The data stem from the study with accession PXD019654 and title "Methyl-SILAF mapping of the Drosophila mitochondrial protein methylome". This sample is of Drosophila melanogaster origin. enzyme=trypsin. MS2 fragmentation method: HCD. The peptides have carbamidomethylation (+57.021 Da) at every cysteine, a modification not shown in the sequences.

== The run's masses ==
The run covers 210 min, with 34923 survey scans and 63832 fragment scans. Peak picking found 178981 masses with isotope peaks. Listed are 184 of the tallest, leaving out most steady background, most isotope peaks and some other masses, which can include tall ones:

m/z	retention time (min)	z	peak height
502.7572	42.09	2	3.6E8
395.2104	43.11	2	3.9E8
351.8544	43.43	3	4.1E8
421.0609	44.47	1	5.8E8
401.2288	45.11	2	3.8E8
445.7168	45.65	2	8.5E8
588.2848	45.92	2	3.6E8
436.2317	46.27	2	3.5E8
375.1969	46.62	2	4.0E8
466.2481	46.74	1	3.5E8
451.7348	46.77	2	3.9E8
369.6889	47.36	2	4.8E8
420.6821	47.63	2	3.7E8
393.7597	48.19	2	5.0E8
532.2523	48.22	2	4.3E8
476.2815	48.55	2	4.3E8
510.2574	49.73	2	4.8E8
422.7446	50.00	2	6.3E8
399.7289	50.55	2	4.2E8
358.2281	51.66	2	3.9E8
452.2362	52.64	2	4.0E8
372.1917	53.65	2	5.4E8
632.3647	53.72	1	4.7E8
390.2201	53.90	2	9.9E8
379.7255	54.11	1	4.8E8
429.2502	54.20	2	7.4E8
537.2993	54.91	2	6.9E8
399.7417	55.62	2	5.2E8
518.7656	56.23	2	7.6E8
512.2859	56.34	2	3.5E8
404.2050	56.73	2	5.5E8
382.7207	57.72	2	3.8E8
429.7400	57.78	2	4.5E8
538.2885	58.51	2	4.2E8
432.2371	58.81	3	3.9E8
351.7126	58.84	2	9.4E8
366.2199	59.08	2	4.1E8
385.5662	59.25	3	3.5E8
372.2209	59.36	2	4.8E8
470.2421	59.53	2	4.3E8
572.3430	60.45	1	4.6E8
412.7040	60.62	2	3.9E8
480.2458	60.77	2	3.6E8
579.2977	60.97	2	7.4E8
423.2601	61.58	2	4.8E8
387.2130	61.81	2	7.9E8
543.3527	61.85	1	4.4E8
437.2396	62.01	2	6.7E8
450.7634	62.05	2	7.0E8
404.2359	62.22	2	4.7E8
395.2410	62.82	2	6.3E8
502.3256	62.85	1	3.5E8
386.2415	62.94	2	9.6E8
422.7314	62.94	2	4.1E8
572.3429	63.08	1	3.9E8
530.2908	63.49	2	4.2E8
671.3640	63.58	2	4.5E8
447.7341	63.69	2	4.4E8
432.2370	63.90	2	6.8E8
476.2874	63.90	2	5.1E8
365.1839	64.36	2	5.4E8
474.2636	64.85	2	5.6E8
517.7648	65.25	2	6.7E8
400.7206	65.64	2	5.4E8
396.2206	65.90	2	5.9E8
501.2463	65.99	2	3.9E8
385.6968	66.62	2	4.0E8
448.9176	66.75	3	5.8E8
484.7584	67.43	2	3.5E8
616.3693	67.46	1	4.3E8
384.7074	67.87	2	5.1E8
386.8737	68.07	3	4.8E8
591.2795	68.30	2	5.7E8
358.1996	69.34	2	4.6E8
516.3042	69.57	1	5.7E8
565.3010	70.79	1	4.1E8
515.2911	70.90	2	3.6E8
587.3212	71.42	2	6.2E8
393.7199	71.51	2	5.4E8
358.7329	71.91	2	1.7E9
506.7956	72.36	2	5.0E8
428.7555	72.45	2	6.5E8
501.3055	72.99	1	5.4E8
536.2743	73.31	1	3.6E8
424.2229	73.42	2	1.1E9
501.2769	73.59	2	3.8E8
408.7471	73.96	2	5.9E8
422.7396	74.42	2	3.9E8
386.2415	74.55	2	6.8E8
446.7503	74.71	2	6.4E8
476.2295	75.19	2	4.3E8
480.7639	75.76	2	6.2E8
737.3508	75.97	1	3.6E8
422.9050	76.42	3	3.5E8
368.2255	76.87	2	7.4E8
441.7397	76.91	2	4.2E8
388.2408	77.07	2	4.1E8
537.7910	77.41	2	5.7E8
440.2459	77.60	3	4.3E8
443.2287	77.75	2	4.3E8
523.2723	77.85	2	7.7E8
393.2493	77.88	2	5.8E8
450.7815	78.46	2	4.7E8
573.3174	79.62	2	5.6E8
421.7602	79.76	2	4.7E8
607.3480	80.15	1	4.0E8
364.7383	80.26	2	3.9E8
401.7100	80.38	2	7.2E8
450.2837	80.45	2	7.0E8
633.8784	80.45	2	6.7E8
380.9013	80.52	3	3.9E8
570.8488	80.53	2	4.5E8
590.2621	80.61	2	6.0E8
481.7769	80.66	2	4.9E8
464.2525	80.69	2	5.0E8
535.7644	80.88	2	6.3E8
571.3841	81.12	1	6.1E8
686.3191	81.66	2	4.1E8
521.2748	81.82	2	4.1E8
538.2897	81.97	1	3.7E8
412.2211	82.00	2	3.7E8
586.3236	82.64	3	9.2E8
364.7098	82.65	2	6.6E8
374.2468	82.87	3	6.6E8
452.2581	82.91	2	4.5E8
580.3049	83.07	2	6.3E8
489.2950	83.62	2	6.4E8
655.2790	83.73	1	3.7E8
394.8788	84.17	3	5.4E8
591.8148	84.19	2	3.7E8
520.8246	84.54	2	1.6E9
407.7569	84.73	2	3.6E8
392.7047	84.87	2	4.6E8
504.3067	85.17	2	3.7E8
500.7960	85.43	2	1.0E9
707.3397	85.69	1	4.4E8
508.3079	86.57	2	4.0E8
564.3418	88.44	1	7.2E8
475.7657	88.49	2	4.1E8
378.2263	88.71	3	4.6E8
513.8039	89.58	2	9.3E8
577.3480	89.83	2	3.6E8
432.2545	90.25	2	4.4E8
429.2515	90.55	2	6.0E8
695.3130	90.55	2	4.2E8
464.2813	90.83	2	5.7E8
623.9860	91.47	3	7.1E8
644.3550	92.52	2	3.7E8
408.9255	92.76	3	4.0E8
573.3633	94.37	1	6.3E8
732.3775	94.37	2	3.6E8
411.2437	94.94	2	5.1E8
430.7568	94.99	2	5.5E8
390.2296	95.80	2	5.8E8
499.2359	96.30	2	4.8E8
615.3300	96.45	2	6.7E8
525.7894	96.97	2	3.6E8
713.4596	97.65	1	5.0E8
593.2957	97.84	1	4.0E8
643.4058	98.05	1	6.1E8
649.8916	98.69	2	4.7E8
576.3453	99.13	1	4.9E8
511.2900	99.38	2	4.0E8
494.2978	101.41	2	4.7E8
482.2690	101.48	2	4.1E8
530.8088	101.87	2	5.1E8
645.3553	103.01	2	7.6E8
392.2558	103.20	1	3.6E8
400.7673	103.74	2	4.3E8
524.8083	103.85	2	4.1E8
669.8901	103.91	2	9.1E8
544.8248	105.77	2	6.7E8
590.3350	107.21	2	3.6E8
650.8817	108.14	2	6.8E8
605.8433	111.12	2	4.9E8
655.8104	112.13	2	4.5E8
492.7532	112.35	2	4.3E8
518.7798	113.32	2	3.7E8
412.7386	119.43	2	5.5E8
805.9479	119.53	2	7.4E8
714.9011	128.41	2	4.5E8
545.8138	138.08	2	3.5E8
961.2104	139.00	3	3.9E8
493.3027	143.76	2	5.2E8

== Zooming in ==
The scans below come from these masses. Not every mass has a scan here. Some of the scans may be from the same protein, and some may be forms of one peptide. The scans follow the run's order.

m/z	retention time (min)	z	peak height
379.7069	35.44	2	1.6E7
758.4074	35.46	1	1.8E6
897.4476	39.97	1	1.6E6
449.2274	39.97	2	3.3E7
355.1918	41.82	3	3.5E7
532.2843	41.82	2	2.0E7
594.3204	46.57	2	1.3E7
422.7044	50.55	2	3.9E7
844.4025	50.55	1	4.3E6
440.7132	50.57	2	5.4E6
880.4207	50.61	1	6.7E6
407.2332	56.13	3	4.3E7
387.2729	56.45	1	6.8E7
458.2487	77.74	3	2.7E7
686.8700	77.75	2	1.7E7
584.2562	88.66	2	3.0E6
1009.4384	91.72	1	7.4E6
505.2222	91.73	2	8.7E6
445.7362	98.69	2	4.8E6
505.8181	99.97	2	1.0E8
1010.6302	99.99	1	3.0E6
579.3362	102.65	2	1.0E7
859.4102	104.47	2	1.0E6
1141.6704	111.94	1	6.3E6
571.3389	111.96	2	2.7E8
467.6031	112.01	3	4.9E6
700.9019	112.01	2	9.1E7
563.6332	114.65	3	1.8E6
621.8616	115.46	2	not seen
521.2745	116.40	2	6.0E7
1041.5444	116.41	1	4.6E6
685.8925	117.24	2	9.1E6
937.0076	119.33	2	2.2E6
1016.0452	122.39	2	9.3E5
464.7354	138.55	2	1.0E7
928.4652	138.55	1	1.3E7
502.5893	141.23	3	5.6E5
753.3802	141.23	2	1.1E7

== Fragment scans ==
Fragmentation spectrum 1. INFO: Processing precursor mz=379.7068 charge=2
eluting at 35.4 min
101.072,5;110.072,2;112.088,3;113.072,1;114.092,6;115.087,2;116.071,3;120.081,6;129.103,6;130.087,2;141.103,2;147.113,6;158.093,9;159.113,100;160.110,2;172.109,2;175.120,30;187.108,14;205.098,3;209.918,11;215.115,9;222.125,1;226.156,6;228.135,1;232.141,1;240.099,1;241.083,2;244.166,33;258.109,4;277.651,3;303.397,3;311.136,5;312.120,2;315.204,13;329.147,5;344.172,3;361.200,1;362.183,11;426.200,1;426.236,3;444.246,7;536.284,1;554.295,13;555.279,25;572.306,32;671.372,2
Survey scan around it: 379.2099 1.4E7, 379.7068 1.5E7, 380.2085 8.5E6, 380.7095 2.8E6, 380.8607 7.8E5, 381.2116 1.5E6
Fragment matches: immonium Q = 101.072, y1-H2O = 129.103, y1-NH3 = 130.087, y1 = 147.113, a2 = 159.113, b2 = 187.108, y2-H2O = 226.156, int. VQ = 228.135, int. QE-H2O = 240.099, y2 = 244.166, int. QE = 258.109, y5-H2O 2+ = 277.651, int. QEA-H2O = 311.136, y3 = 315.204, int. QEA = 329.147, b4-H2O = 426.200, y4-H2O = 426.236, y4 = 444.246, y5-H2O = 554.295, y5-NH3 = 555.279, y5 = 572.306, y6 = 671.372
What it could be: {"SVQEAPK": "near certain, 99%"}
From: Mitochondrial 2-oxoglutarate/malate carrier protein (Dmel\CG1907, Q9VAJ9)

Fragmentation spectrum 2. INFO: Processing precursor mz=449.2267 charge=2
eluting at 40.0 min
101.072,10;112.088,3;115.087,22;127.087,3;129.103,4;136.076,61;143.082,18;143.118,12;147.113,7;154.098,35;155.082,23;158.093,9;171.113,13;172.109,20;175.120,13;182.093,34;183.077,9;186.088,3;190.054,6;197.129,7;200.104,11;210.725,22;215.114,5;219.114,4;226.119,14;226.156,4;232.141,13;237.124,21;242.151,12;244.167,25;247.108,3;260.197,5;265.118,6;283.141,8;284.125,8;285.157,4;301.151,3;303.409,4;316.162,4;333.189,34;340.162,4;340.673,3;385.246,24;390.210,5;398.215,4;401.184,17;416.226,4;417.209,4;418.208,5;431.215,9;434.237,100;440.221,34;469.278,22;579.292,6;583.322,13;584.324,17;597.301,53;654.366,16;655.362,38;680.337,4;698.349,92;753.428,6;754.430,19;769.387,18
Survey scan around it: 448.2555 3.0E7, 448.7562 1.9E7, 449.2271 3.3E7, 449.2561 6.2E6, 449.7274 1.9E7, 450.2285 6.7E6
Fragment matches: a1 = 101.072, immonium R-NH3 = 112.088, immonium Y = 136.076, y1-NH3 = 158.093, a2 = 172.109, y1 = 175.120, b2-H2O = 182.093, b2-NH3 = 183.077, b2 = 200.104, y2-NH3 = 215.114, y2 = 232.141, int. TY-CO = 237.124, int. TY-H2O = 247.108, int. TY = 265.118, b3-H2O = 283.141, b3-NH3 = 284.125, b3 = 301.151, y3-NH3 = 316.162, y3 = 333.189, y6-H2O 2+ = 340.673, y4-H2O = 416.226, y4-NH3 = 417.209, y4 = 434.237, prec-H2O 2+ = 440.221, y5-H2O = 579.292, y5 = 597.301, y6-H2O = 680.337, y6 = 698.349, y7 = 769.387
What it could be: {"QATYTTGR": "near certain, 99%"}
From: Mitochondrial 2-oxoglutarate/malate carrier protein (Dmel\CG1907, Q9VAJ9)

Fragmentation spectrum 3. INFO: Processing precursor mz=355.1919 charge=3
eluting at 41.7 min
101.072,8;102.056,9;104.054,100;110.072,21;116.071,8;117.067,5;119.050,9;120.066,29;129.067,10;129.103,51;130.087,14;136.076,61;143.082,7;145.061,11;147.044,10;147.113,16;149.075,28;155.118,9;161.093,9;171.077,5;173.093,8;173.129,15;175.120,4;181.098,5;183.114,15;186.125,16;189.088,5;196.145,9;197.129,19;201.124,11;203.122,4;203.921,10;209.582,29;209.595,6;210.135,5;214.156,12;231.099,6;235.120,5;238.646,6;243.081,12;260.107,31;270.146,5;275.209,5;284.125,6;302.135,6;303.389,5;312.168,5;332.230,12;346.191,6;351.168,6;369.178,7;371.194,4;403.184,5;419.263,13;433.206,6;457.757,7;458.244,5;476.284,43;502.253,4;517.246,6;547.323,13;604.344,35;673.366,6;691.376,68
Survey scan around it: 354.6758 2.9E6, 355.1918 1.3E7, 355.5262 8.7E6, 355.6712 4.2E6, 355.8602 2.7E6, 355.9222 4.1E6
Fragment matches: immonium Q = 101.072, immonium M = 104.054, int. SG-CO = 117.067, int. GA = 129.067, y1-H2O = 129.103, y1-NH3 = 130.087, int. SG = 145.061, y1 = 147.113, int. IS-CO = 173.129, int. IS-H2O = 183.114, int. GK = 186.125, int. IS = 201.124, y4 2+ = 210.135, y5 2+ = 238.646, b2-NH3 = 243.081, b2 = 260.107, y2 = 275.209, y3 = 332.230, y8 2+ = 346.191, y4 = 419.263, y10-H2O 2+ = 457.757, y5 = 476.284, b5 = 517.246, y6 = 547.323, y7 = 604.344, y8-H2O = 673.366, y8 = 691.376
What it could be: {"MQISGAGSGKK": "near certain, 99%"}
From: Mitochondrial 2-oxoglutarate/malate carrier protein (Dmel\CG1907, Q9VAJ9)

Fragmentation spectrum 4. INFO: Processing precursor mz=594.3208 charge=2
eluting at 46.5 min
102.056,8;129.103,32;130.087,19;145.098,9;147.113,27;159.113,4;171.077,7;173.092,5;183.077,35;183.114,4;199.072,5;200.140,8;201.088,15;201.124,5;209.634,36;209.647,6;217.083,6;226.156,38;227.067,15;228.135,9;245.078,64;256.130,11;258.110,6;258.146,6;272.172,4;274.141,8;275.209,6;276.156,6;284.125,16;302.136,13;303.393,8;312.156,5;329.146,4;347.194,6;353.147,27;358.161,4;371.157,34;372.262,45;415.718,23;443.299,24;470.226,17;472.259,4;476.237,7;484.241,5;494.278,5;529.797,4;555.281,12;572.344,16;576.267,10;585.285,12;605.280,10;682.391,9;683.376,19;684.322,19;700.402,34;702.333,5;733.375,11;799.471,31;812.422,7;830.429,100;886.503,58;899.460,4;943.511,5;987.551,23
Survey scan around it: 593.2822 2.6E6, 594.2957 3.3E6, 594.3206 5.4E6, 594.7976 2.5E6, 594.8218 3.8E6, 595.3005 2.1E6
Fragment matches: a1 = 102.056, y1-H2O = 129.103, y1-NH3 = 130.087, y1 = 147.113, a2 = 173.092, b2-H2O = 183.077, int. VQ-CO = 200.140, b2 = 201.088, int. PK = 226.156, int. VQ = 228.135, int. QE = 258.110, a3 = 274.141, y2 = 275.209, b3-H2O = 284.125, b3 = 302.136, int. QEA = 329.146, b4-H2O = 371.157, y3 = 372.262, y4 = 443.299, b5-H2O = 470.226, y9 2+ = 494.278, y10 2+ = 529.797, y5 = 572.344, y6-H2O = 682.391, y6-NH3 = 683.376, y6 = 700.402, y7 = 799.471, y8 = 886.503, y9 = 987.551
What it could be: {"[Acetyl]-SATSVQEAPKK": "near certain, 99%"}
From: Mitochondrial 2-oxoglutarate/malate carrier protein (Dmel\CG1907, Q9VAJ9)

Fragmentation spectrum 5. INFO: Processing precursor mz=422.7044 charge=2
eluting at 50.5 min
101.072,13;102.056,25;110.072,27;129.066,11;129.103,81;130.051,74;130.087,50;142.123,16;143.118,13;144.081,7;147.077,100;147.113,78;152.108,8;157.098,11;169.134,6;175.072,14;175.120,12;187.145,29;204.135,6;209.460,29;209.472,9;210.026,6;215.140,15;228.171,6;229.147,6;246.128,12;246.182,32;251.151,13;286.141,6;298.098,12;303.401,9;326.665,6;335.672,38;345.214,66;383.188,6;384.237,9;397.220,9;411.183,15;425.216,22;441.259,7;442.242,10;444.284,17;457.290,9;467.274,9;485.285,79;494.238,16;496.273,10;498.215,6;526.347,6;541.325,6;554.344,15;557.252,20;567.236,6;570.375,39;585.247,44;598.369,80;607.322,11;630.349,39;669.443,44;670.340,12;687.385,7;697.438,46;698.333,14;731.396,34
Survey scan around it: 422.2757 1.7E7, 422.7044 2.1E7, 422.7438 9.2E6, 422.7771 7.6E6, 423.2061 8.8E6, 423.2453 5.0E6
Fragment matches: immonium Q = 101.072, immonium H = 110.072, y1-H2O = 129.066, y1-NH3 = 130.051, y1 = 147.077, b2 = 175.072, y5 2+ = 335.672, a4 = 397.220, int. LHC = 411.183, b4 = 425.216, int. SLHC = 498.215, y4 = 557.252, b5-H2O = 567.236, b5 = 585.247, y5 = 670.340, b6 = 698.333
What it could be: {"SSLHCIQ": "very likely, 95%"}
From: Mitochondrial 2-oxoglutarate/malate carrier protein (Dmel\CG1907, Q9VAJ9)

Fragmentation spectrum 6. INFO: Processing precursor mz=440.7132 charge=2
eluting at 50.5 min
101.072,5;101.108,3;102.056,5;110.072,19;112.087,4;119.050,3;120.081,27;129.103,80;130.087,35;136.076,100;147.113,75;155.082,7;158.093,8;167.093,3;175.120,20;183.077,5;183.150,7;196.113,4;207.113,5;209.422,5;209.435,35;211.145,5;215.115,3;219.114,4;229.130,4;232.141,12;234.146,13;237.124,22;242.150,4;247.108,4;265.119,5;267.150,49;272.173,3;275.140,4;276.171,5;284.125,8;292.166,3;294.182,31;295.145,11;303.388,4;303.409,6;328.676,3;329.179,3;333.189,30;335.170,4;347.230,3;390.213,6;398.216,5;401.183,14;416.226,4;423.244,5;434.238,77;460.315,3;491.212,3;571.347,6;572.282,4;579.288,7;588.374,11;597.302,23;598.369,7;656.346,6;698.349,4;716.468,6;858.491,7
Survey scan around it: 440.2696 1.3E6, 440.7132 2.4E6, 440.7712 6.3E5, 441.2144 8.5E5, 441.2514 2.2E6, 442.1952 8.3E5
Against scan 2, the neutral mass is about 17.03 Da lighter. Recurring here: that scan's y1, y2, y3, y4, y5 and y6. Shifted by that mass: that scan's b2 to 183.077, b3 to 284.125.
Fragment matches: immonium Q = 101.072, immonium R-NH3 = 112.087, immonium Y = 136.076, a2 = 155.082, y1-NH3 = 158.093, y1 = 175.120, b2 = 183.077, y2-NH3 = 215.115, y2 = 232.141, b3 = 284.125, y3 = 333.189, y4-H2O = 416.226, y4 = 434.238, y5-H2O = 579.288, y5 = 597.302, y6 = 698.349
What it could be: {"[Gln->pyro-Glu]-QATYTTGR": "near certain, 99%"}
From: Mitochondrial 2-oxoglutarate/malate carrier protein (Dmel\CG1907, Q9VAJ9)
Probable co-eluting peptide: YKQLISK [z=2] - y1 = 147.113, y2 = 234.146, b2 = 292.166, y3 = 347.230, y4 = 460.315, y5 = 588.374, y6 = 716.468

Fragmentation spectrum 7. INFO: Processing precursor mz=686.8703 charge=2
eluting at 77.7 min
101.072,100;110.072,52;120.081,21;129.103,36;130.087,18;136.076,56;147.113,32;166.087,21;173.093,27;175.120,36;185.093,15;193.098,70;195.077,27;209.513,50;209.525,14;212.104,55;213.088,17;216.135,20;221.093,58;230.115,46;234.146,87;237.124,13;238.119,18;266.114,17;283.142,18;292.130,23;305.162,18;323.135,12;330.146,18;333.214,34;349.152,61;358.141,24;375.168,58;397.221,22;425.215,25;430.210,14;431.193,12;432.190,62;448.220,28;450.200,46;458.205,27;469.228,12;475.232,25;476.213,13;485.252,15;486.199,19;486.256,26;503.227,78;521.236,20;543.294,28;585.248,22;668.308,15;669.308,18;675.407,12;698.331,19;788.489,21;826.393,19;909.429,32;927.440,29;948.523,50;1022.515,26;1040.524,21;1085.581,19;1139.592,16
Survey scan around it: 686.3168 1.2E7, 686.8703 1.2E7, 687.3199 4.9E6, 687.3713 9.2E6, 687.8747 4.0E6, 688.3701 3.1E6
Relative to scan 5, the neutral mass is about 528.33 Da heavier. Shared peaks include scan 5's b4, b5 and b6. Shifted by that mass: scan 5's y1 to 675.407 (y6 here), y4 to 1085.581 (y9 here).
Fragment matches: immonium Q = 101.072, immonium H = 110.072, y1-H2O = 129.103, y1-NH3 = 130.087, y1 = 147.113, y2-H2O = 216.135, y2 = 234.146, y3 = 333.214, a4 = 397.221, b4 = 425.215, int. CIQT = 503.227, y9 2+ = 543.294, b5 = 585.248, y6 = 675.407, b6 = 698.331, y7 = 788.489, b7 = 826.393, b8-H2O = 909.429, b8 = 927.440, y8 = 948.523, b9-H2O = 1022.515, b9 = 1040.524, y9 = 1085.581, b10 = 1139.592
What it could be: {"SSLHCIQTIVSK": "near certain, 99%"}
From: Mitochondrial 2-oxoglutarate/malate carrier protein (Dmel\CG1907, Q9VAJ9)

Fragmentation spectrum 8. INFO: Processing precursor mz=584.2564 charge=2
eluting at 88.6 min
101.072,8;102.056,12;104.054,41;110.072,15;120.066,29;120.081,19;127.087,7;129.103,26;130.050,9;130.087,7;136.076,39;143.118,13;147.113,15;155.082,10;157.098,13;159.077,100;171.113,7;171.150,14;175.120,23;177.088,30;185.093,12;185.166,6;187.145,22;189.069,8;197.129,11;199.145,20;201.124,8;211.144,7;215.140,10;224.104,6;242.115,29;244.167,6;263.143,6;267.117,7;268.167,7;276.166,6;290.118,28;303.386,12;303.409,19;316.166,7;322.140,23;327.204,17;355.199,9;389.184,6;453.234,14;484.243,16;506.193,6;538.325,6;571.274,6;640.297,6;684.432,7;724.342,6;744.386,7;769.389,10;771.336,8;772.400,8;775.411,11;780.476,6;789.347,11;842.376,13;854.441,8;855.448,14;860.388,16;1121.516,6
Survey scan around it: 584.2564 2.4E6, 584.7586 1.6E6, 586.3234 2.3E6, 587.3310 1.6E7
Fragment matches: y1-H2O = 102.056, immonium M = 104.054, y1 = 120.066, int. PG-CO = 127.087, int. GI-CO = 143.118, int. PG = 155.082, a2 = 157.098, y2-H2O = 159.077, int. GI = 171.113, y2 = 177.088, b2 = 185.093, int. IT-CO = 187.145, int. MG = 189.069, int. IT-H2O = 197.129, int. IT = 215.140, b3-H2O = 224.104, b3 = 242.115, int. PGI = 268.167, y3-H2O = 290.118, a4 = 327.204, b4 = 355.199, int. PGITD = 484.243, b6 = 571.274, b7-H2O = 640.297, b8-H2O = 771.336, b8 = 789.347, b9-H2O = 842.376, b9 = 860.388
What it could be: {"SPGITDSMAMGT": "near certain, 99%"}
From: Mitochondrial 2-oxoglutarate/malate carrier protein (Dmel\CG1907, Q9VAJ9)

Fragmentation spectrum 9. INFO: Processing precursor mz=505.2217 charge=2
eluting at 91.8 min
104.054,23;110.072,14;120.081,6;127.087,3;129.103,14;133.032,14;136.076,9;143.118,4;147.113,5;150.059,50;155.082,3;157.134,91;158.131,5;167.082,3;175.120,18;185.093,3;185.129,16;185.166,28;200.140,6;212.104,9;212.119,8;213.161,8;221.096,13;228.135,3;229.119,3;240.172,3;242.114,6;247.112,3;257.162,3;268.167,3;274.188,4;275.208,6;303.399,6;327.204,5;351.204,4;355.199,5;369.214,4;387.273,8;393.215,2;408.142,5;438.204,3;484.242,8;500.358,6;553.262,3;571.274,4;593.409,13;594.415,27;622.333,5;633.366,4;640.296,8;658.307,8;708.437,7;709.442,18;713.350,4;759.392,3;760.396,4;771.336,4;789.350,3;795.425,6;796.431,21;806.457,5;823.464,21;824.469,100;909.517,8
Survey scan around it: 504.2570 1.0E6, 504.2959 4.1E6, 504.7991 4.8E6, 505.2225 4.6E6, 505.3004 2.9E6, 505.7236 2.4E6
Relative to scan 8, the neutral mass is about 158.07 Da lighter. The peaks in common include that scan's b2, b3, b4, b6 and b8.
Fragment matches: immonium M = 104.054, y1 = 150.059, b2-H2O = 167.082, b2 = 185.093, y2 = 221.096, b3 = 242.114, a4 = 327.204, b4 = 355.199, b6-H2O = 553.262, b6 = 571.274, b7-H2O = 640.296, b7 = 658.307, b8-H2O = 771.336, b8 = 789.350
What it could be: {"SPGITDSMAM": "near certain, 99%"}
From: Mitochondrial 2-oxoglutarate/malate carrier protein (Dmel\CG1907, Q9VAJ9)

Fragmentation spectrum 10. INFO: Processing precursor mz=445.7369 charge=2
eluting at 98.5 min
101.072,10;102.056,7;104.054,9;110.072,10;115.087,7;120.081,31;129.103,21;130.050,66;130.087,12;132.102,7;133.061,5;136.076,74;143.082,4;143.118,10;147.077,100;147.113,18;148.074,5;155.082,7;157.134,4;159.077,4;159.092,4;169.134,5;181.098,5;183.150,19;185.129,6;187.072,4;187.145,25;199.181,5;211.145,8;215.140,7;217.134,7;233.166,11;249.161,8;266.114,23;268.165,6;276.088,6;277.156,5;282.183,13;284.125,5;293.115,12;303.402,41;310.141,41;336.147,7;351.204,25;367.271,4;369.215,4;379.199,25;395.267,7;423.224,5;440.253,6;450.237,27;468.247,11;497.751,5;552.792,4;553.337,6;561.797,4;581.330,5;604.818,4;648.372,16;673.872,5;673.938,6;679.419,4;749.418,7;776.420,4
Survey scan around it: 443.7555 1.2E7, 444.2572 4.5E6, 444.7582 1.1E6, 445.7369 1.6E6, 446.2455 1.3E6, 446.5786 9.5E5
Fragment matches: immonium Q = 101.072, a1 = 102.056, y1-NH3 = 130.050, immonium Y = 136.076, y1 = 147.077, int. GP = 155.082, int. LA-CO = 157.134, a2 = 159.077, int. PL-CO = 183.150, int. LA = 185.129, b2 = 187.072, int. PL = 211.145, int. LY-CO = 249.161, b3-H2O = 266.114, int. GPL = 268.165, int. LY = 277.156, int. PLA = 282.183, b3 = 284.125, y2-NH3 = 293.115, y2 = 310.141, b4-H2O = 379.199, int. PLAL = 395.267, y3 = 423.224, a5 = 440.253, b5-H2O = 450.237, b5 = 468.247, a6 = 553.337, b6 = 581.330
What it could be: {"EGPLALYQ": "very likely, 95%"}
From: Mitochondrial 2-oxoglutarate/malate carrier protein (Dmel\CG1907, Q9VAJ9)

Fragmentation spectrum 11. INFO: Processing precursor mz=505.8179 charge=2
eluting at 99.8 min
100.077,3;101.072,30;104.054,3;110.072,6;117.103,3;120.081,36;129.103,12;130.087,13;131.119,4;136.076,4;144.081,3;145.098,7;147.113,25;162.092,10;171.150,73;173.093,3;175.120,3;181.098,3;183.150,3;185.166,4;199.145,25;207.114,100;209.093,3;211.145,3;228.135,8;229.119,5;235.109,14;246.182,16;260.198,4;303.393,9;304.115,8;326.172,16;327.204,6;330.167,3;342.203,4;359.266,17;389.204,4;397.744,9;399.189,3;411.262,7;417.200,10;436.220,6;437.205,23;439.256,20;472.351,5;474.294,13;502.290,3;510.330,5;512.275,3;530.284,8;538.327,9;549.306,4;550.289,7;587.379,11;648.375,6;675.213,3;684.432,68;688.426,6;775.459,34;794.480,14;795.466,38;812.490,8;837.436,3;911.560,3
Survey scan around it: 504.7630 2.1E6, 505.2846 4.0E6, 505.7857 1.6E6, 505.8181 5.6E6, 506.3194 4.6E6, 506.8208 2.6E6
Fragment matches: immonium Q = 101.072, y1-H2O = 129.103, y1-NH3 = 130.087, y1 = 147.113, a2 = 171.150, int. PL-CO = 183.150, b2 = 199.145, int. PL = 211.145, int. VQ = 228.135, int. LD = 229.119, y2 = 246.182, int. PLD = 326.172, b3 = 327.204, int. LDL = 342.203, y3 = 359.266, y7-H2O 2+ = 397.744, int. PLDL = 439.256, y4 = 474.294, int. PLDLV = 538.327, y5 = 587.379, y6 = 684.432, y7-H2O = 794.480, y7-NH3 = 795.466, y7 = 812.490, y8 = 911.560
What it could be: {"VVQPLDLVK": "near certain, 99%"}
From: Mitochondrial 2-oxoglutarate/malate carrier protein (Dmel\CG1907, Q9VAJ9)

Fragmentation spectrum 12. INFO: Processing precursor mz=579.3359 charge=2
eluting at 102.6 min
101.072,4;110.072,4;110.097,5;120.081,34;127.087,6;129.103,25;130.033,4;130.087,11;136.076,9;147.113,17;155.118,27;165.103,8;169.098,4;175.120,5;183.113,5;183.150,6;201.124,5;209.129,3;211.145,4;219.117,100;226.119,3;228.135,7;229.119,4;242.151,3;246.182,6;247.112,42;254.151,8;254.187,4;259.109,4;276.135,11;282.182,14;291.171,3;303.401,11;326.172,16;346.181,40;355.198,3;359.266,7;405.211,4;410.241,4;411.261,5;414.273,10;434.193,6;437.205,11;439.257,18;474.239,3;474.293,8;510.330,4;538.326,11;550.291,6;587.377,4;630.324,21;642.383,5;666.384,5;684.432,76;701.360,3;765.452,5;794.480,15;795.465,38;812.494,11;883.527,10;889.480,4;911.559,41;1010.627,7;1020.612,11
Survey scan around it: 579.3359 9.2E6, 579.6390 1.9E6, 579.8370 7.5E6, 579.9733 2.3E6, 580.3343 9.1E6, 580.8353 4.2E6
Relative to scan 11, this peptide measures about 147.04 Da heavier. The peaks in common include that scan's y1, y2, y3, y4, y5, y6, y7 and y8. Shifted by that mass: that scan's b2 to 346.181 (b3 here), b3 to 474.239 (b4 here).
Fragment matches: immonium Q = 101.072, y1-H2O = 129.103, y1-NH3 = 130.087, y1 = 147.113, b2-CH4SO = 183.113, int. PL-CO = 183.150, int. LD-CO = 201.124, int. PL = 211.145, a2 = 219.117, int. QP = 226.119, int. VQ = 228.135, int. LD = 229.119, y2 = 246.182, b2 = 247.112, b3-CH4SO = 282.182, int. PLD = 326.172, b3 = 346.181, y3 = 359.266, b4-CH4SO = 410.241, int. PLDL = 439.257, b4 = 474.239, y4 = 474.293, int. PLDLV = 538.326, y5 = 587.377, y6 = 684.432, y7-H2O = 794.480, y7-NH3 = 795.465, y7 = 812.494, y8 = 911.559, y9 = 1010.627
What it could be: {"M[Oxidation]VVQPLDLVK": "near certain, 99%"}
From: Mitochondrial 2-oxoglutarate/malate carrier protein (Dmel\CG1907, Q9VAJ9)

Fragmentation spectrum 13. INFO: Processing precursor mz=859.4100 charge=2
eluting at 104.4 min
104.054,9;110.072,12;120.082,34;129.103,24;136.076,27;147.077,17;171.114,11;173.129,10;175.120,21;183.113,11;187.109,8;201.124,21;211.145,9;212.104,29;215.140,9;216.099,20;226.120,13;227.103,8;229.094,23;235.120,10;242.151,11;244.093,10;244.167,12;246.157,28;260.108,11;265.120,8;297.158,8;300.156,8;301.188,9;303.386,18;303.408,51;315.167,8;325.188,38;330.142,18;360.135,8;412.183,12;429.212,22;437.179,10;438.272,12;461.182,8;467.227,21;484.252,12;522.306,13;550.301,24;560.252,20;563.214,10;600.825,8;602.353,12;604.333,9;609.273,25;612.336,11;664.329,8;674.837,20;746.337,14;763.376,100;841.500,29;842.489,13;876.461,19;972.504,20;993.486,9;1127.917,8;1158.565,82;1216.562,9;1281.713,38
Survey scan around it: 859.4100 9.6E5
Fragment matches: nothing assigned
What it could be: no reliable match

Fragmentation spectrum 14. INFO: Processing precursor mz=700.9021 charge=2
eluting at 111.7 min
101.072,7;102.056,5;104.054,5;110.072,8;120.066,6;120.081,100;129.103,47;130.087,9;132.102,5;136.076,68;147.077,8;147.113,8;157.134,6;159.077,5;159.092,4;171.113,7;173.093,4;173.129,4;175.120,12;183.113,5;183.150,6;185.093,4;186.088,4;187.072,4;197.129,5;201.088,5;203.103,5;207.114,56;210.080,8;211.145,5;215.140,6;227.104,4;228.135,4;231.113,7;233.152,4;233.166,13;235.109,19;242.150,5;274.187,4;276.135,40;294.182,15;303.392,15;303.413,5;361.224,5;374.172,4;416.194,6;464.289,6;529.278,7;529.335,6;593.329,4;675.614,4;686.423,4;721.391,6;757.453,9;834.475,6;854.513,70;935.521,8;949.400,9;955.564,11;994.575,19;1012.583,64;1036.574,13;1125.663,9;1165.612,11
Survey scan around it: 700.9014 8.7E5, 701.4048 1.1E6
Fragment matches: a2 = 101.072, immonium E = 102.056, immonium F = 120.081, int. GT = 159.077, int. IG = 171.113, int. AE-CO = 173.093, y1 = 175.120, int. AE = 201.088, y2 = 274.187, b3 = 276.135, b6-H2O = 529.278, y6 = 686.423, y7 = 757.453, y8 = 854.513, y9 = 955.564, y10-H2O = 994.575, y10 = 1012.583, y11 = 1125.663
What it could be: {"GAFIGTPAEVALVR": "near certain, 99%"}
From: Mitochondrial 2-oxoglutarate/malate carrier protein (Dmel\CG1907, Q9VAJ9)

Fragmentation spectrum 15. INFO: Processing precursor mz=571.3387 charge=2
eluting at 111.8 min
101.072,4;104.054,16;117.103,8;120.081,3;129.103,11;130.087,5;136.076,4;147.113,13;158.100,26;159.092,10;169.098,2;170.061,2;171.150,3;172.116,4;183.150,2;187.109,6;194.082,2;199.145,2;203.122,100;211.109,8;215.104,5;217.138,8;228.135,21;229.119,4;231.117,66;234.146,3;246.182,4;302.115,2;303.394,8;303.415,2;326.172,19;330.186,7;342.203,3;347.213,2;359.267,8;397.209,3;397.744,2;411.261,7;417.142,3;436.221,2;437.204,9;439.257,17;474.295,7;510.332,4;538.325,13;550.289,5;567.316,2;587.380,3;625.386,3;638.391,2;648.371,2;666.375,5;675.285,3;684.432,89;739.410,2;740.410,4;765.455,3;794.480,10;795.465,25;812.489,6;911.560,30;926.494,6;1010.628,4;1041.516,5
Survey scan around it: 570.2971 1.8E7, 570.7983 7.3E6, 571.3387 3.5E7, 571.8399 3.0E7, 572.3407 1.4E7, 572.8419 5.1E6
Compared with scan 12, this peptide measures about 15.99 Da lighter. The peaks in common include that scan's y2, y3, y4, y5, y6, y7, y8 and y9. Shifted by that mass: scan 12's b2 to 231.117, b3 to 330.186.
Fragment matches: immonium Q = 101.072, immonium M = 104.054, y1-H2O = 129.103, y1-NH3 = 130.087, y1 = 147.113, int. VV-CO = 171.150, int. VV = 199.145, a2 = 203.122, int. VQ = 228.135, int. LD = 229.119, b2 = 231.117, y2 = 246.182, int. PLD = 326.172, b3 = 330.186, int. LDL = 342.203, y3 = 359.267, y7-H2O 2+ = 397.744, int. PLDL = 439.257, y4 = 474.295, int. PLDLV = 538.325, y5 = 587.380, y6 = 684.432, y7-H2O = 794.480, y7-NH3 = 795.465, y7 = 812.489, y8 = 911.560, y9 = 1010.628
What it could be: {"MVVQPLDLVK": "near certain, 99%"}
From: Mitochondrial 2-oxoglutarate/malate carrier protein (Dmel\CG1907, Q9VAJ9)

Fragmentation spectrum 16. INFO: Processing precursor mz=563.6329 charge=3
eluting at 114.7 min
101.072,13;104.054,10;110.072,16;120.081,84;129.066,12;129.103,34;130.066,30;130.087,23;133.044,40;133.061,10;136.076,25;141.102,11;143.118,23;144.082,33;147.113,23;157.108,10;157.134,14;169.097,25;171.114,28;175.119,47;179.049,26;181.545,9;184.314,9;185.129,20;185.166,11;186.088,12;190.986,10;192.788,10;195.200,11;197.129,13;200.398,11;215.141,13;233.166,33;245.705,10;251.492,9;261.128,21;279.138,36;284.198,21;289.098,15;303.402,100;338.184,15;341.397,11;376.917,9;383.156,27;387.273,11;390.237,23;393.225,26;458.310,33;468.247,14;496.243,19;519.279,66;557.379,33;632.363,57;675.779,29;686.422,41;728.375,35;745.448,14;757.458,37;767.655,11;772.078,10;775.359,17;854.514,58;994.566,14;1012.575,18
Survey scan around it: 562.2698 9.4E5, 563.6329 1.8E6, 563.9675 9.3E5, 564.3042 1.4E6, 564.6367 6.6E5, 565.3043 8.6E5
Compared with scan 14, the neutral mass is about 288.09 Da heavier. The peaks in common include scan 14's y1, y6, y7, y8 and y10.
Fragment matches: a2 = 101.072, immonium F = 120.081, b2 = 129.066, immonium C(cam) = 133.044, y1-H2O = 157.108, y1 = 175.119, int. VAL = 284.198, b3 = 289.098, y3 = 387.273, y4 = 458.310, int. PAEVA = 468.247, y5 = 557.379, y6 = 686.422, y7 = 757.458, y8 = 854.514, y10-H2O = 994.566, y10 = 1012.575
What it could be: {"GACGAFIGTPAEVALVR": "near certain, 99%"}
From: Mitochondrial 2-oxoglutarate/malate carrier protein (Dmel\CG1907, Q9VAJ9)

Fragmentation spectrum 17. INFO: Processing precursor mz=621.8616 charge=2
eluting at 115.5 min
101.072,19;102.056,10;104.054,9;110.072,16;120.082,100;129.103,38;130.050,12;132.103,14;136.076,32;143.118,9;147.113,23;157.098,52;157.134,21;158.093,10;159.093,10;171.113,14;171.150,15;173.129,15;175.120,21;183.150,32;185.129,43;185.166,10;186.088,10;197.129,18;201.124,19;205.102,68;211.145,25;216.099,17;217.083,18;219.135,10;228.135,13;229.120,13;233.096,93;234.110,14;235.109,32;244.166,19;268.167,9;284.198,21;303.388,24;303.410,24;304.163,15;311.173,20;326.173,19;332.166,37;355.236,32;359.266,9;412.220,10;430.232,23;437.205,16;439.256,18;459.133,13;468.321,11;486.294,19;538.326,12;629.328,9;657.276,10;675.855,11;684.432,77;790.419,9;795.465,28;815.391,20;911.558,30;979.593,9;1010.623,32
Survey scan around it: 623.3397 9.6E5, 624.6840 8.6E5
Relative to scan 15, the neutral mass is about 101.05 Da heavier. Recurring here: that scan's y1, y3, y6, y8 and y9. Shifted by that mass: that scan's b2 to 332.166 (b3 here).
Fragment matches: immonium Q = 101.072, immonium M = 104.054, y1-H2O = 129.103, y1 = 147.113, a2 = 205.102, b2 = 233.096, int. PLD = 326.173, b3 = 332.166, y3 = 359.266, int. PLDL = 439.256, int. PLDLV = 538.326, y6 = 684.432, y7-NH3 = 795.465, y8 = 911.558, y9 = 1010.623
What it could be: {"TMVVQPLDLVK": "near certain, 99%"}
From: Mitochondrial 2-oxoglutarate/malate carrier protein (Dmel\CG1907, Q9VAJ9)

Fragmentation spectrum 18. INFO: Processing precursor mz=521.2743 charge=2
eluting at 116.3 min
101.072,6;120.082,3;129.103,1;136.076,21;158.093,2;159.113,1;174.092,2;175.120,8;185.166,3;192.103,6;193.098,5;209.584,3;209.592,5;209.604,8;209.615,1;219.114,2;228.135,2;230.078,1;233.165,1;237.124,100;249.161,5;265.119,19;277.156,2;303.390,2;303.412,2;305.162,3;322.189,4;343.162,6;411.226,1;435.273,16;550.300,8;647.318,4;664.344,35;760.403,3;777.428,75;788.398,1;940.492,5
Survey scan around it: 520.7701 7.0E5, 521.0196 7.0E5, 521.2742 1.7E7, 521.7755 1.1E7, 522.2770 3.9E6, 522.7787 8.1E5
Fragment matches: immonium F = 120.082, immonium Y = 136.076, y1-NH3 = 158.093, y1 = 175.120, int. LN = 228.135, int. ND = 230.078, a2 = 237.124, int. YL-CO = 249.161, b2 = 265.119, int. YL = 277.156, y2-NH3 = 305.162, y2 = 322.189, int. LND = 343.162, y3 = 435.273, y4 = 550.300, y5-NH3 = 647.318, y5 = 664.344, y6-NH3 = 760.403, y6 = 777.428, y7 = 940.492
What it could be: {"TYLNDLFR": "near certain, 99%"}
From: Mitochondrial 2-oxoglutarate/malate carrier protein (Dmel\CG1907, Q9VAJ9)

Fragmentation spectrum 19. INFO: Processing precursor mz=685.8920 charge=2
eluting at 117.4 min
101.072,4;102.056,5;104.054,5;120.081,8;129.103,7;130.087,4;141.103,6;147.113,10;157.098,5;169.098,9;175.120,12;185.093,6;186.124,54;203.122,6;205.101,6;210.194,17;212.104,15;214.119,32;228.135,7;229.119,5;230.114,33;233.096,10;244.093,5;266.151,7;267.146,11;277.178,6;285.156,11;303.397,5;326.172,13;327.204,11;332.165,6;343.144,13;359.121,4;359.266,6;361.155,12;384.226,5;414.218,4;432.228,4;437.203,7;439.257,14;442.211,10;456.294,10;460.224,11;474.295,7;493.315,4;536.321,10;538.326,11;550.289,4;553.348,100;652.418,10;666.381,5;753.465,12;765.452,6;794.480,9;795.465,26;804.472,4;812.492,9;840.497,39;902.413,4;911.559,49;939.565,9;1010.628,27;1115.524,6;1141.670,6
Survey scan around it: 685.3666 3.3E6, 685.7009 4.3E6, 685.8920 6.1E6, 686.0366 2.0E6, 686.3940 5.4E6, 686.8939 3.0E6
Relative to scan 17, the neutral mass is about 128.06 Da heavier. Recurring here: that scan's y1, y3, y8 and y9. Moved by the same mass: that scan's b2 to 361.155 (b4 here), b3 to 460.224 (b5 here), y6 to 812.492 (y7 here).
Fragment matches: a2 = 101.072, immonium M = 104.054, y1-H2O = 129.103, y1-NH3 = 130.087, y1 = 147.113, b3-H2O = 212.104, b3 = 230.114, int. PLD = 326.172, int. VVQ = 327.204, int. TMV = 332.165, b4-H2O = 343.144, y3 = 359.266, b4 = 361.155, a5 = 432.228, int. PLDL = 439.257, b5-H2O = 442.211, b5 = 460.224, y4 = 474.295, int. PLDLV = 538.326, y7-H2O = 794.480, y7-NH3 = 795.465, y7 = 812.492, y8 = 911.559, y9 = 1010.628, y10 = 1141.670
What it could be: {"GATMVVQPLDLVK": "near certain, 99%"}
From: Mitochondrial 2-oxoglutarate/malate carrier protein (Dmel\CG1907, Q9VAJ9)

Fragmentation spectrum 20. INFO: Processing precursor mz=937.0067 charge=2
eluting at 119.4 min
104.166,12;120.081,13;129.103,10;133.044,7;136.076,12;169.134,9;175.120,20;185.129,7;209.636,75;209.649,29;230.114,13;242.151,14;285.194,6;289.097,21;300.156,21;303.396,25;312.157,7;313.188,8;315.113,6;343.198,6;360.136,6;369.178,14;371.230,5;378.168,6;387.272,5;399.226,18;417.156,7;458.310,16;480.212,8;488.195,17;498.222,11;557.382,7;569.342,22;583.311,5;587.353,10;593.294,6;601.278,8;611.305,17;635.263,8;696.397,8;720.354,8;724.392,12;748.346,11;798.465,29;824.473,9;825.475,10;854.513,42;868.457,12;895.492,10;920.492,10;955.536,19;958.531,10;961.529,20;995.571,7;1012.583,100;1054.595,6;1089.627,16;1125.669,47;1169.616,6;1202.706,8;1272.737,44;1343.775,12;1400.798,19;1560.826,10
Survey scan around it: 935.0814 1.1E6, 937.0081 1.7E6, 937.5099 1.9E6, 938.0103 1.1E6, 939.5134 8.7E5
Compared with scan 16, this peptide measures about 184.12 Da heavier. The peaks in common include that scan's y1, y3, y4, y5, y8 and y10. Moved by the same mass: scan 16's b2 to 313.188 (b4 here).
Fragment matches: immonium F = 120.081, immonium C(cam) = 133.044, y1 = 175.120, b2 = 185.129, b3 = 242.151, a4 = 285.194, int. GAC = 289.097, int. AEV = 300.156, b4 = 313.188, int. AGAC = 360.136, y3 = 387.272, y4 = 458.310, y5 = 557.382, b7 = 601.278, a8 = 720.354, b8 = 748.346, y8 = 854.513, y10 = 1012.583, y11 = 1125.669, y12 = 1272.737, y13 = 1343.775, y14 = 1400.798, y15 = 1560.826
What it could be: {"IAGACGAFIGTPAEVALVR": "near certain, 99%"}
From: Mitochondrial 2-oxoglutarate/malate carrier protein (Dmel\CG1907, Q9VAJ9)

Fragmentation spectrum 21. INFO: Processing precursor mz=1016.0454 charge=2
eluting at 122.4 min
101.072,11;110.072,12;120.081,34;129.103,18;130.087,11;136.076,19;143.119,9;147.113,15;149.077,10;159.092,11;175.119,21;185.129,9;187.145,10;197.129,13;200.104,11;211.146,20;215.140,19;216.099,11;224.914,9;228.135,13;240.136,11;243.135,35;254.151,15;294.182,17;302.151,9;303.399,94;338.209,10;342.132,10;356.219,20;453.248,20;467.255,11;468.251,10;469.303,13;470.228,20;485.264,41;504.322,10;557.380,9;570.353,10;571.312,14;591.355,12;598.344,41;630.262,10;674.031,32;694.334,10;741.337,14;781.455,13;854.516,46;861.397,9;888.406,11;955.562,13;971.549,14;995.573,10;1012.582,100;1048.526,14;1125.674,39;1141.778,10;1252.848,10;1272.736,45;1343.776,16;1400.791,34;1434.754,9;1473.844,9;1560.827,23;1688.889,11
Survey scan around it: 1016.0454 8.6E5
Relative to scan 20, this peptide measures about 158.08 Da heavier. Shared peaks include that scan's y5, y8, y10, y11, y12, y13, y14 and y15.
Fragment matches: immonium F = 120.081, y1 = 175.119, int. AGA = 200.104, b3-H2O = 254.151, b6-H2O = 453.248, int. PAEVA = 468.251, y5 = 557.380, b9-H2O = 741.337, y8 = 854.516, b10-H2O = 888.406, y9 = 955.562, y10 = 1012.582, y11 = 1125.674, y12 = 1272.736, y13 = 1343.776, y14 = 1400.791, y15 = 1560.827, y17 = 1688.889
What it could be: {"GTIAGACGAFIGTPAEVALVR": "near certain, 99%"}
From: Mitochondrial 2-oxoglutarate/malate carrier protein (Dmel\CG1907, Q9VAJ9)

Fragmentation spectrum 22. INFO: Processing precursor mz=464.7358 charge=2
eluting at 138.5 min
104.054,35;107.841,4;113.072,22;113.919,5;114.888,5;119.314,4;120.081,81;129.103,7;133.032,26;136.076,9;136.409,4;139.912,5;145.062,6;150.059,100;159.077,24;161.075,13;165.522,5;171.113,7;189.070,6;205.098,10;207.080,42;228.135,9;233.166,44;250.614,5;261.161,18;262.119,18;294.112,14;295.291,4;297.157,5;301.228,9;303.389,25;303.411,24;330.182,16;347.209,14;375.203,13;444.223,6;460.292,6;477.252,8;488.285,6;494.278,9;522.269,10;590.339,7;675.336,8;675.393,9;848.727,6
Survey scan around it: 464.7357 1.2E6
Fragment matches: immonium M = 104.054, immonium F = 120.081, int. SG = 145.062, y1 = 150.059, int. GL = 171.113, y2-H2O = 189.070, int. FG = 205.098, y2 = 207.080, int. GGL = 228.135, a2 = 233.166, b2 = 261.161, int. FGG = 262.119, y3 = 294.112, int. LFGG = 375.203, a5 = 494.278, b5 = 522.269
What it could be: {"FLFGGLSGM": "near certain, 99%"}
From: Mitochondrial 2-oxoglutarate/malate carrier protein (Dmel\CG1907, Q9VAJ9)

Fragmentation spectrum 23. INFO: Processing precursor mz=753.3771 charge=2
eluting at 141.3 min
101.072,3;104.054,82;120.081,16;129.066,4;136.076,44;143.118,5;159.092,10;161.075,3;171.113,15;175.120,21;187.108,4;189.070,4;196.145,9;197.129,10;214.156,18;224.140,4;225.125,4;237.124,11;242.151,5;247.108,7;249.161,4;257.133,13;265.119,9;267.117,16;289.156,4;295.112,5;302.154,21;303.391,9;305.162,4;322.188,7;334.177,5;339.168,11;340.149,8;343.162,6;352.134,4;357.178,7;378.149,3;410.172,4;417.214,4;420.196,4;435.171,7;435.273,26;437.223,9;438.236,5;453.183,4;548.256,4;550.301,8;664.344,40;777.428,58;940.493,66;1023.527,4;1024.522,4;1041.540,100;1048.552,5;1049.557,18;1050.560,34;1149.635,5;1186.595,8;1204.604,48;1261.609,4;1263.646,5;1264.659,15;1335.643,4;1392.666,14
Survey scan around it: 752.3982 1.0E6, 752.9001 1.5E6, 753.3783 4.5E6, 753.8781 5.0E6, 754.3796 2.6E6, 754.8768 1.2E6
Relative to scan 18, this peptide measures about 464.21 Da heavier. The peaks in common include that scan's y1, y2, y3, y4, y5, y6 and y7.
Fragment matches: immonium M = 104.054, immonium F = 120.081, immonium Y = 136.076, a2 = 143.118, int. GM-CO = 161.075, b2 = 171.113, y1 = 175.120, int. GM = 189.070, int. YT-CO = 237.124, int. YT-H2O = 247.108, int. YT = 265.119, int. MY-CO = 267.117, int. MY = 295.112, b3 = 302.154, y2-NH3 = 305.162, y2 = 322.188, int. LND = 343.162, int. GMY = 352.134, y3 = 435.273, int. GMYT = 453.183, b5-H2O = 548.256, y4 = 550.301, y5 = 664.344, y6 = 777.428, y7 = 940.493, y8-H2O = 1023.527, y8-NH3 = 1024.522, y8 = 1041.540, y9-H2O = 1186.595, y9 = 1204.604, y10 = 1335.643, y11 = 1392.666
What it could be: {"LGMYTYLNDLFR": "near certain, 99%"}
From: Mitochondrial 2-oxoglutarate/malate carrier protein (Dmel\CG1907, Q9VAJ9)

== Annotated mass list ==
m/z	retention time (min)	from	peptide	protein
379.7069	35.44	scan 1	SVQEAPK	Mitochondrial 2-oxoglutarate/malate carrier protein (Q9VAJ9)
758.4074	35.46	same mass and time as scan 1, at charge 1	SVQEAPK	Mitochondrial 2-oxoglutarate/malate carrier protein (Q9VAJ9)
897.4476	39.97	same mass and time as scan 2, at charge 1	QATYTTGR	Mitochondrial 2-oxoglutarate/malate carrier protein (Q9VAJ9)
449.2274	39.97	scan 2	QATYTTGR	Mitochondrial 2-oxoglutarate/malate carrier protein (Q9VAJ9)
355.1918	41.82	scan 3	MQISGAGSGKK	Mitochondrial 2-oxoglutarate/malate carrier protein (Q9VAJ9)
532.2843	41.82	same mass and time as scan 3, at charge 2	MQISGAGSGKK	Mitochondrial 2-oxoglutarate/malate carrier protein (Q9VAJ9)
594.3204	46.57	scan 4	[Acetyl]-SATSVQEAPKK	Mitochondrial 2-oxoglutarate/malate carrier protein (Q9VAJ9)
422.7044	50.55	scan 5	SSLHCIQ	Mitochondrial 2-oxoglutarate/malate carrier protein (Q9VAJ9)
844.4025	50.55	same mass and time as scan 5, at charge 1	SSLHCIQ	Mitochondrial 2-oxoglutarate/malate carrier protein (Q9VAJ9)
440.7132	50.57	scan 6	[Gln->pyro-Glu]-QATYTTGR	Mitochondrial 2-oxoglutarate/malate carrier protein (Q9VAJ9)
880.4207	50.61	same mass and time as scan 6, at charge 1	[Gln->pyro-Glu]-QATYTTGR	Mitochondrial 2-oxoglutarate/malate carrier protein (Q9VAJ9)
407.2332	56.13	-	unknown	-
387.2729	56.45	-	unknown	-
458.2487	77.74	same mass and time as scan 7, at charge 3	SSLHCIQTIVSK	Mitochondrial 2-oxoglutarate/malate carrier protein (Q9VAJ9)
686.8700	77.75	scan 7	SSLHCIQTIVSK	Mitochondrial 2-oxoglutarate/malate carrier protein (Q9VAJ9)
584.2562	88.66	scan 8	SPGITDSMAMGT	Mitochondrial 2-oxoglutarate/malate carrier protein (Q9VAJ9)
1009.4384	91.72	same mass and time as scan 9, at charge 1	SPGITDSMAM	Mitochondrial 2-oxoglutarate/malate carrier protein (Q9VAJ9)
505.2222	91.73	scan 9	SPGITDSMAM	Mitochondrial 2-oxoglutarate/malate carrier protein (Q9VAJ9)
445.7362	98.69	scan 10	EGPLALYQ	Mitochondrial 2-oxoglutarate/malate carrier protein (Q9VAJ9)
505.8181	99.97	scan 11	VVQPLDLVK	Mitochondrial 2-oxoglutarate/malate carrier protein (Q9VAJ9)
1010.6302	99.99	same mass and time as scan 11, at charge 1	VVQPLDLVK	Mitochondrial 2-oxoglutarate/malate carrier protein (Q9VAJ9)
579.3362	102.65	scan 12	M[Oxidation]VVQPLDLVK	Mitochondrial 2-oxoglutarate/malate carrier protein (Q9VAJ9)
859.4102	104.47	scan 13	unknown	-
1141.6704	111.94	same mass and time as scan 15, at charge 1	MVVQPLDLVK	Mitochondrial 2-oxoglutarate/malate carrier protein (Q9VAJ9)
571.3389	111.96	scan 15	MVVQPLDLVK	Mitochondrial 2-oxoglutarate/malate carrier protein (Q9VAJ9)
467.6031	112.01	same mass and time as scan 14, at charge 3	GAFIGTPAEVALVR	Mitochondrial 2-oxoglutarate/malate carrier protein (Q9VAJ9)
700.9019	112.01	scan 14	GAFIGTPAEVALVR	Mitochondrial 2-oxoglutarate/malate carrier protein (Q9VAJ9)
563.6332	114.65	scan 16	GACGAFIGTPAEVALVR	Mitochondrial 2-oxoglutarate/malate carrier protein (Q9VAJ9)
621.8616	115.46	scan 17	TMVVQPLDLVK	Mitochondrial 2-oxoglutarate/malate carrier protein (Q9VAJ9)
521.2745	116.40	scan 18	TYLNDLFR	Mitochondrial 2-oxoglutarate/malate carrier protein (Q9VAJ9)
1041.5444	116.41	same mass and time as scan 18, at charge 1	TYLNDLFR	Mitochondrial 2-oxoglutarate/malate carrier protein (Q9VAJ9)
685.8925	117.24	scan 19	GATMVVQPLDLVK	Mitochondrial 2-oxoglutarate/malate carrier protein (Q9VAJ9)
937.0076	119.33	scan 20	IAGACGAFIGTPAEVALVR	Mitochondrial 2-oxoglutarate/malate carrier protein (Q9VAJ9)
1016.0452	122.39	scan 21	GTIAGACGAFIGTPAEVALVR	Mitochondrial 2-oxoglutarate/malate carrier protein (Q9VAJ9)
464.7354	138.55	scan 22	FLFGGLSGM	Mitochondrial 2-oxoglutarate/malate carrier protein (Q9VAJ9)
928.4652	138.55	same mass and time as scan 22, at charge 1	FLFGGLSGM	Mitochondrial 2-oxoglutarate/malate carrier protein (Q9VAJ9)
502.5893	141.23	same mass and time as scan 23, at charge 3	LGMYTYLNDLFR	Mitochondrial 2-oxoglutarate/malate carrier protein (Q9VAJ9)
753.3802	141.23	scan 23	LGMYTYLNDLFR	Mitochondrial 2-oxoglutarate/malate carrier protein (Q9VAJ9)

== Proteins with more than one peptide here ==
- Scans 1, 2, 3, 4, 5, 6, 7, 8, 9, 10, 11, 12, 14, 15, 16, 17, 18, 19, 20, 21, 22 and 23: 20 peptides of Mitochondrial 2-oxoglutarate/malate carrier protein (Dmel\CG1907, Q9VAJ9). These scans cover residues 2-12, 21-42, 45-55, 59-78, 87-106 and 112-142 of its 317 residues.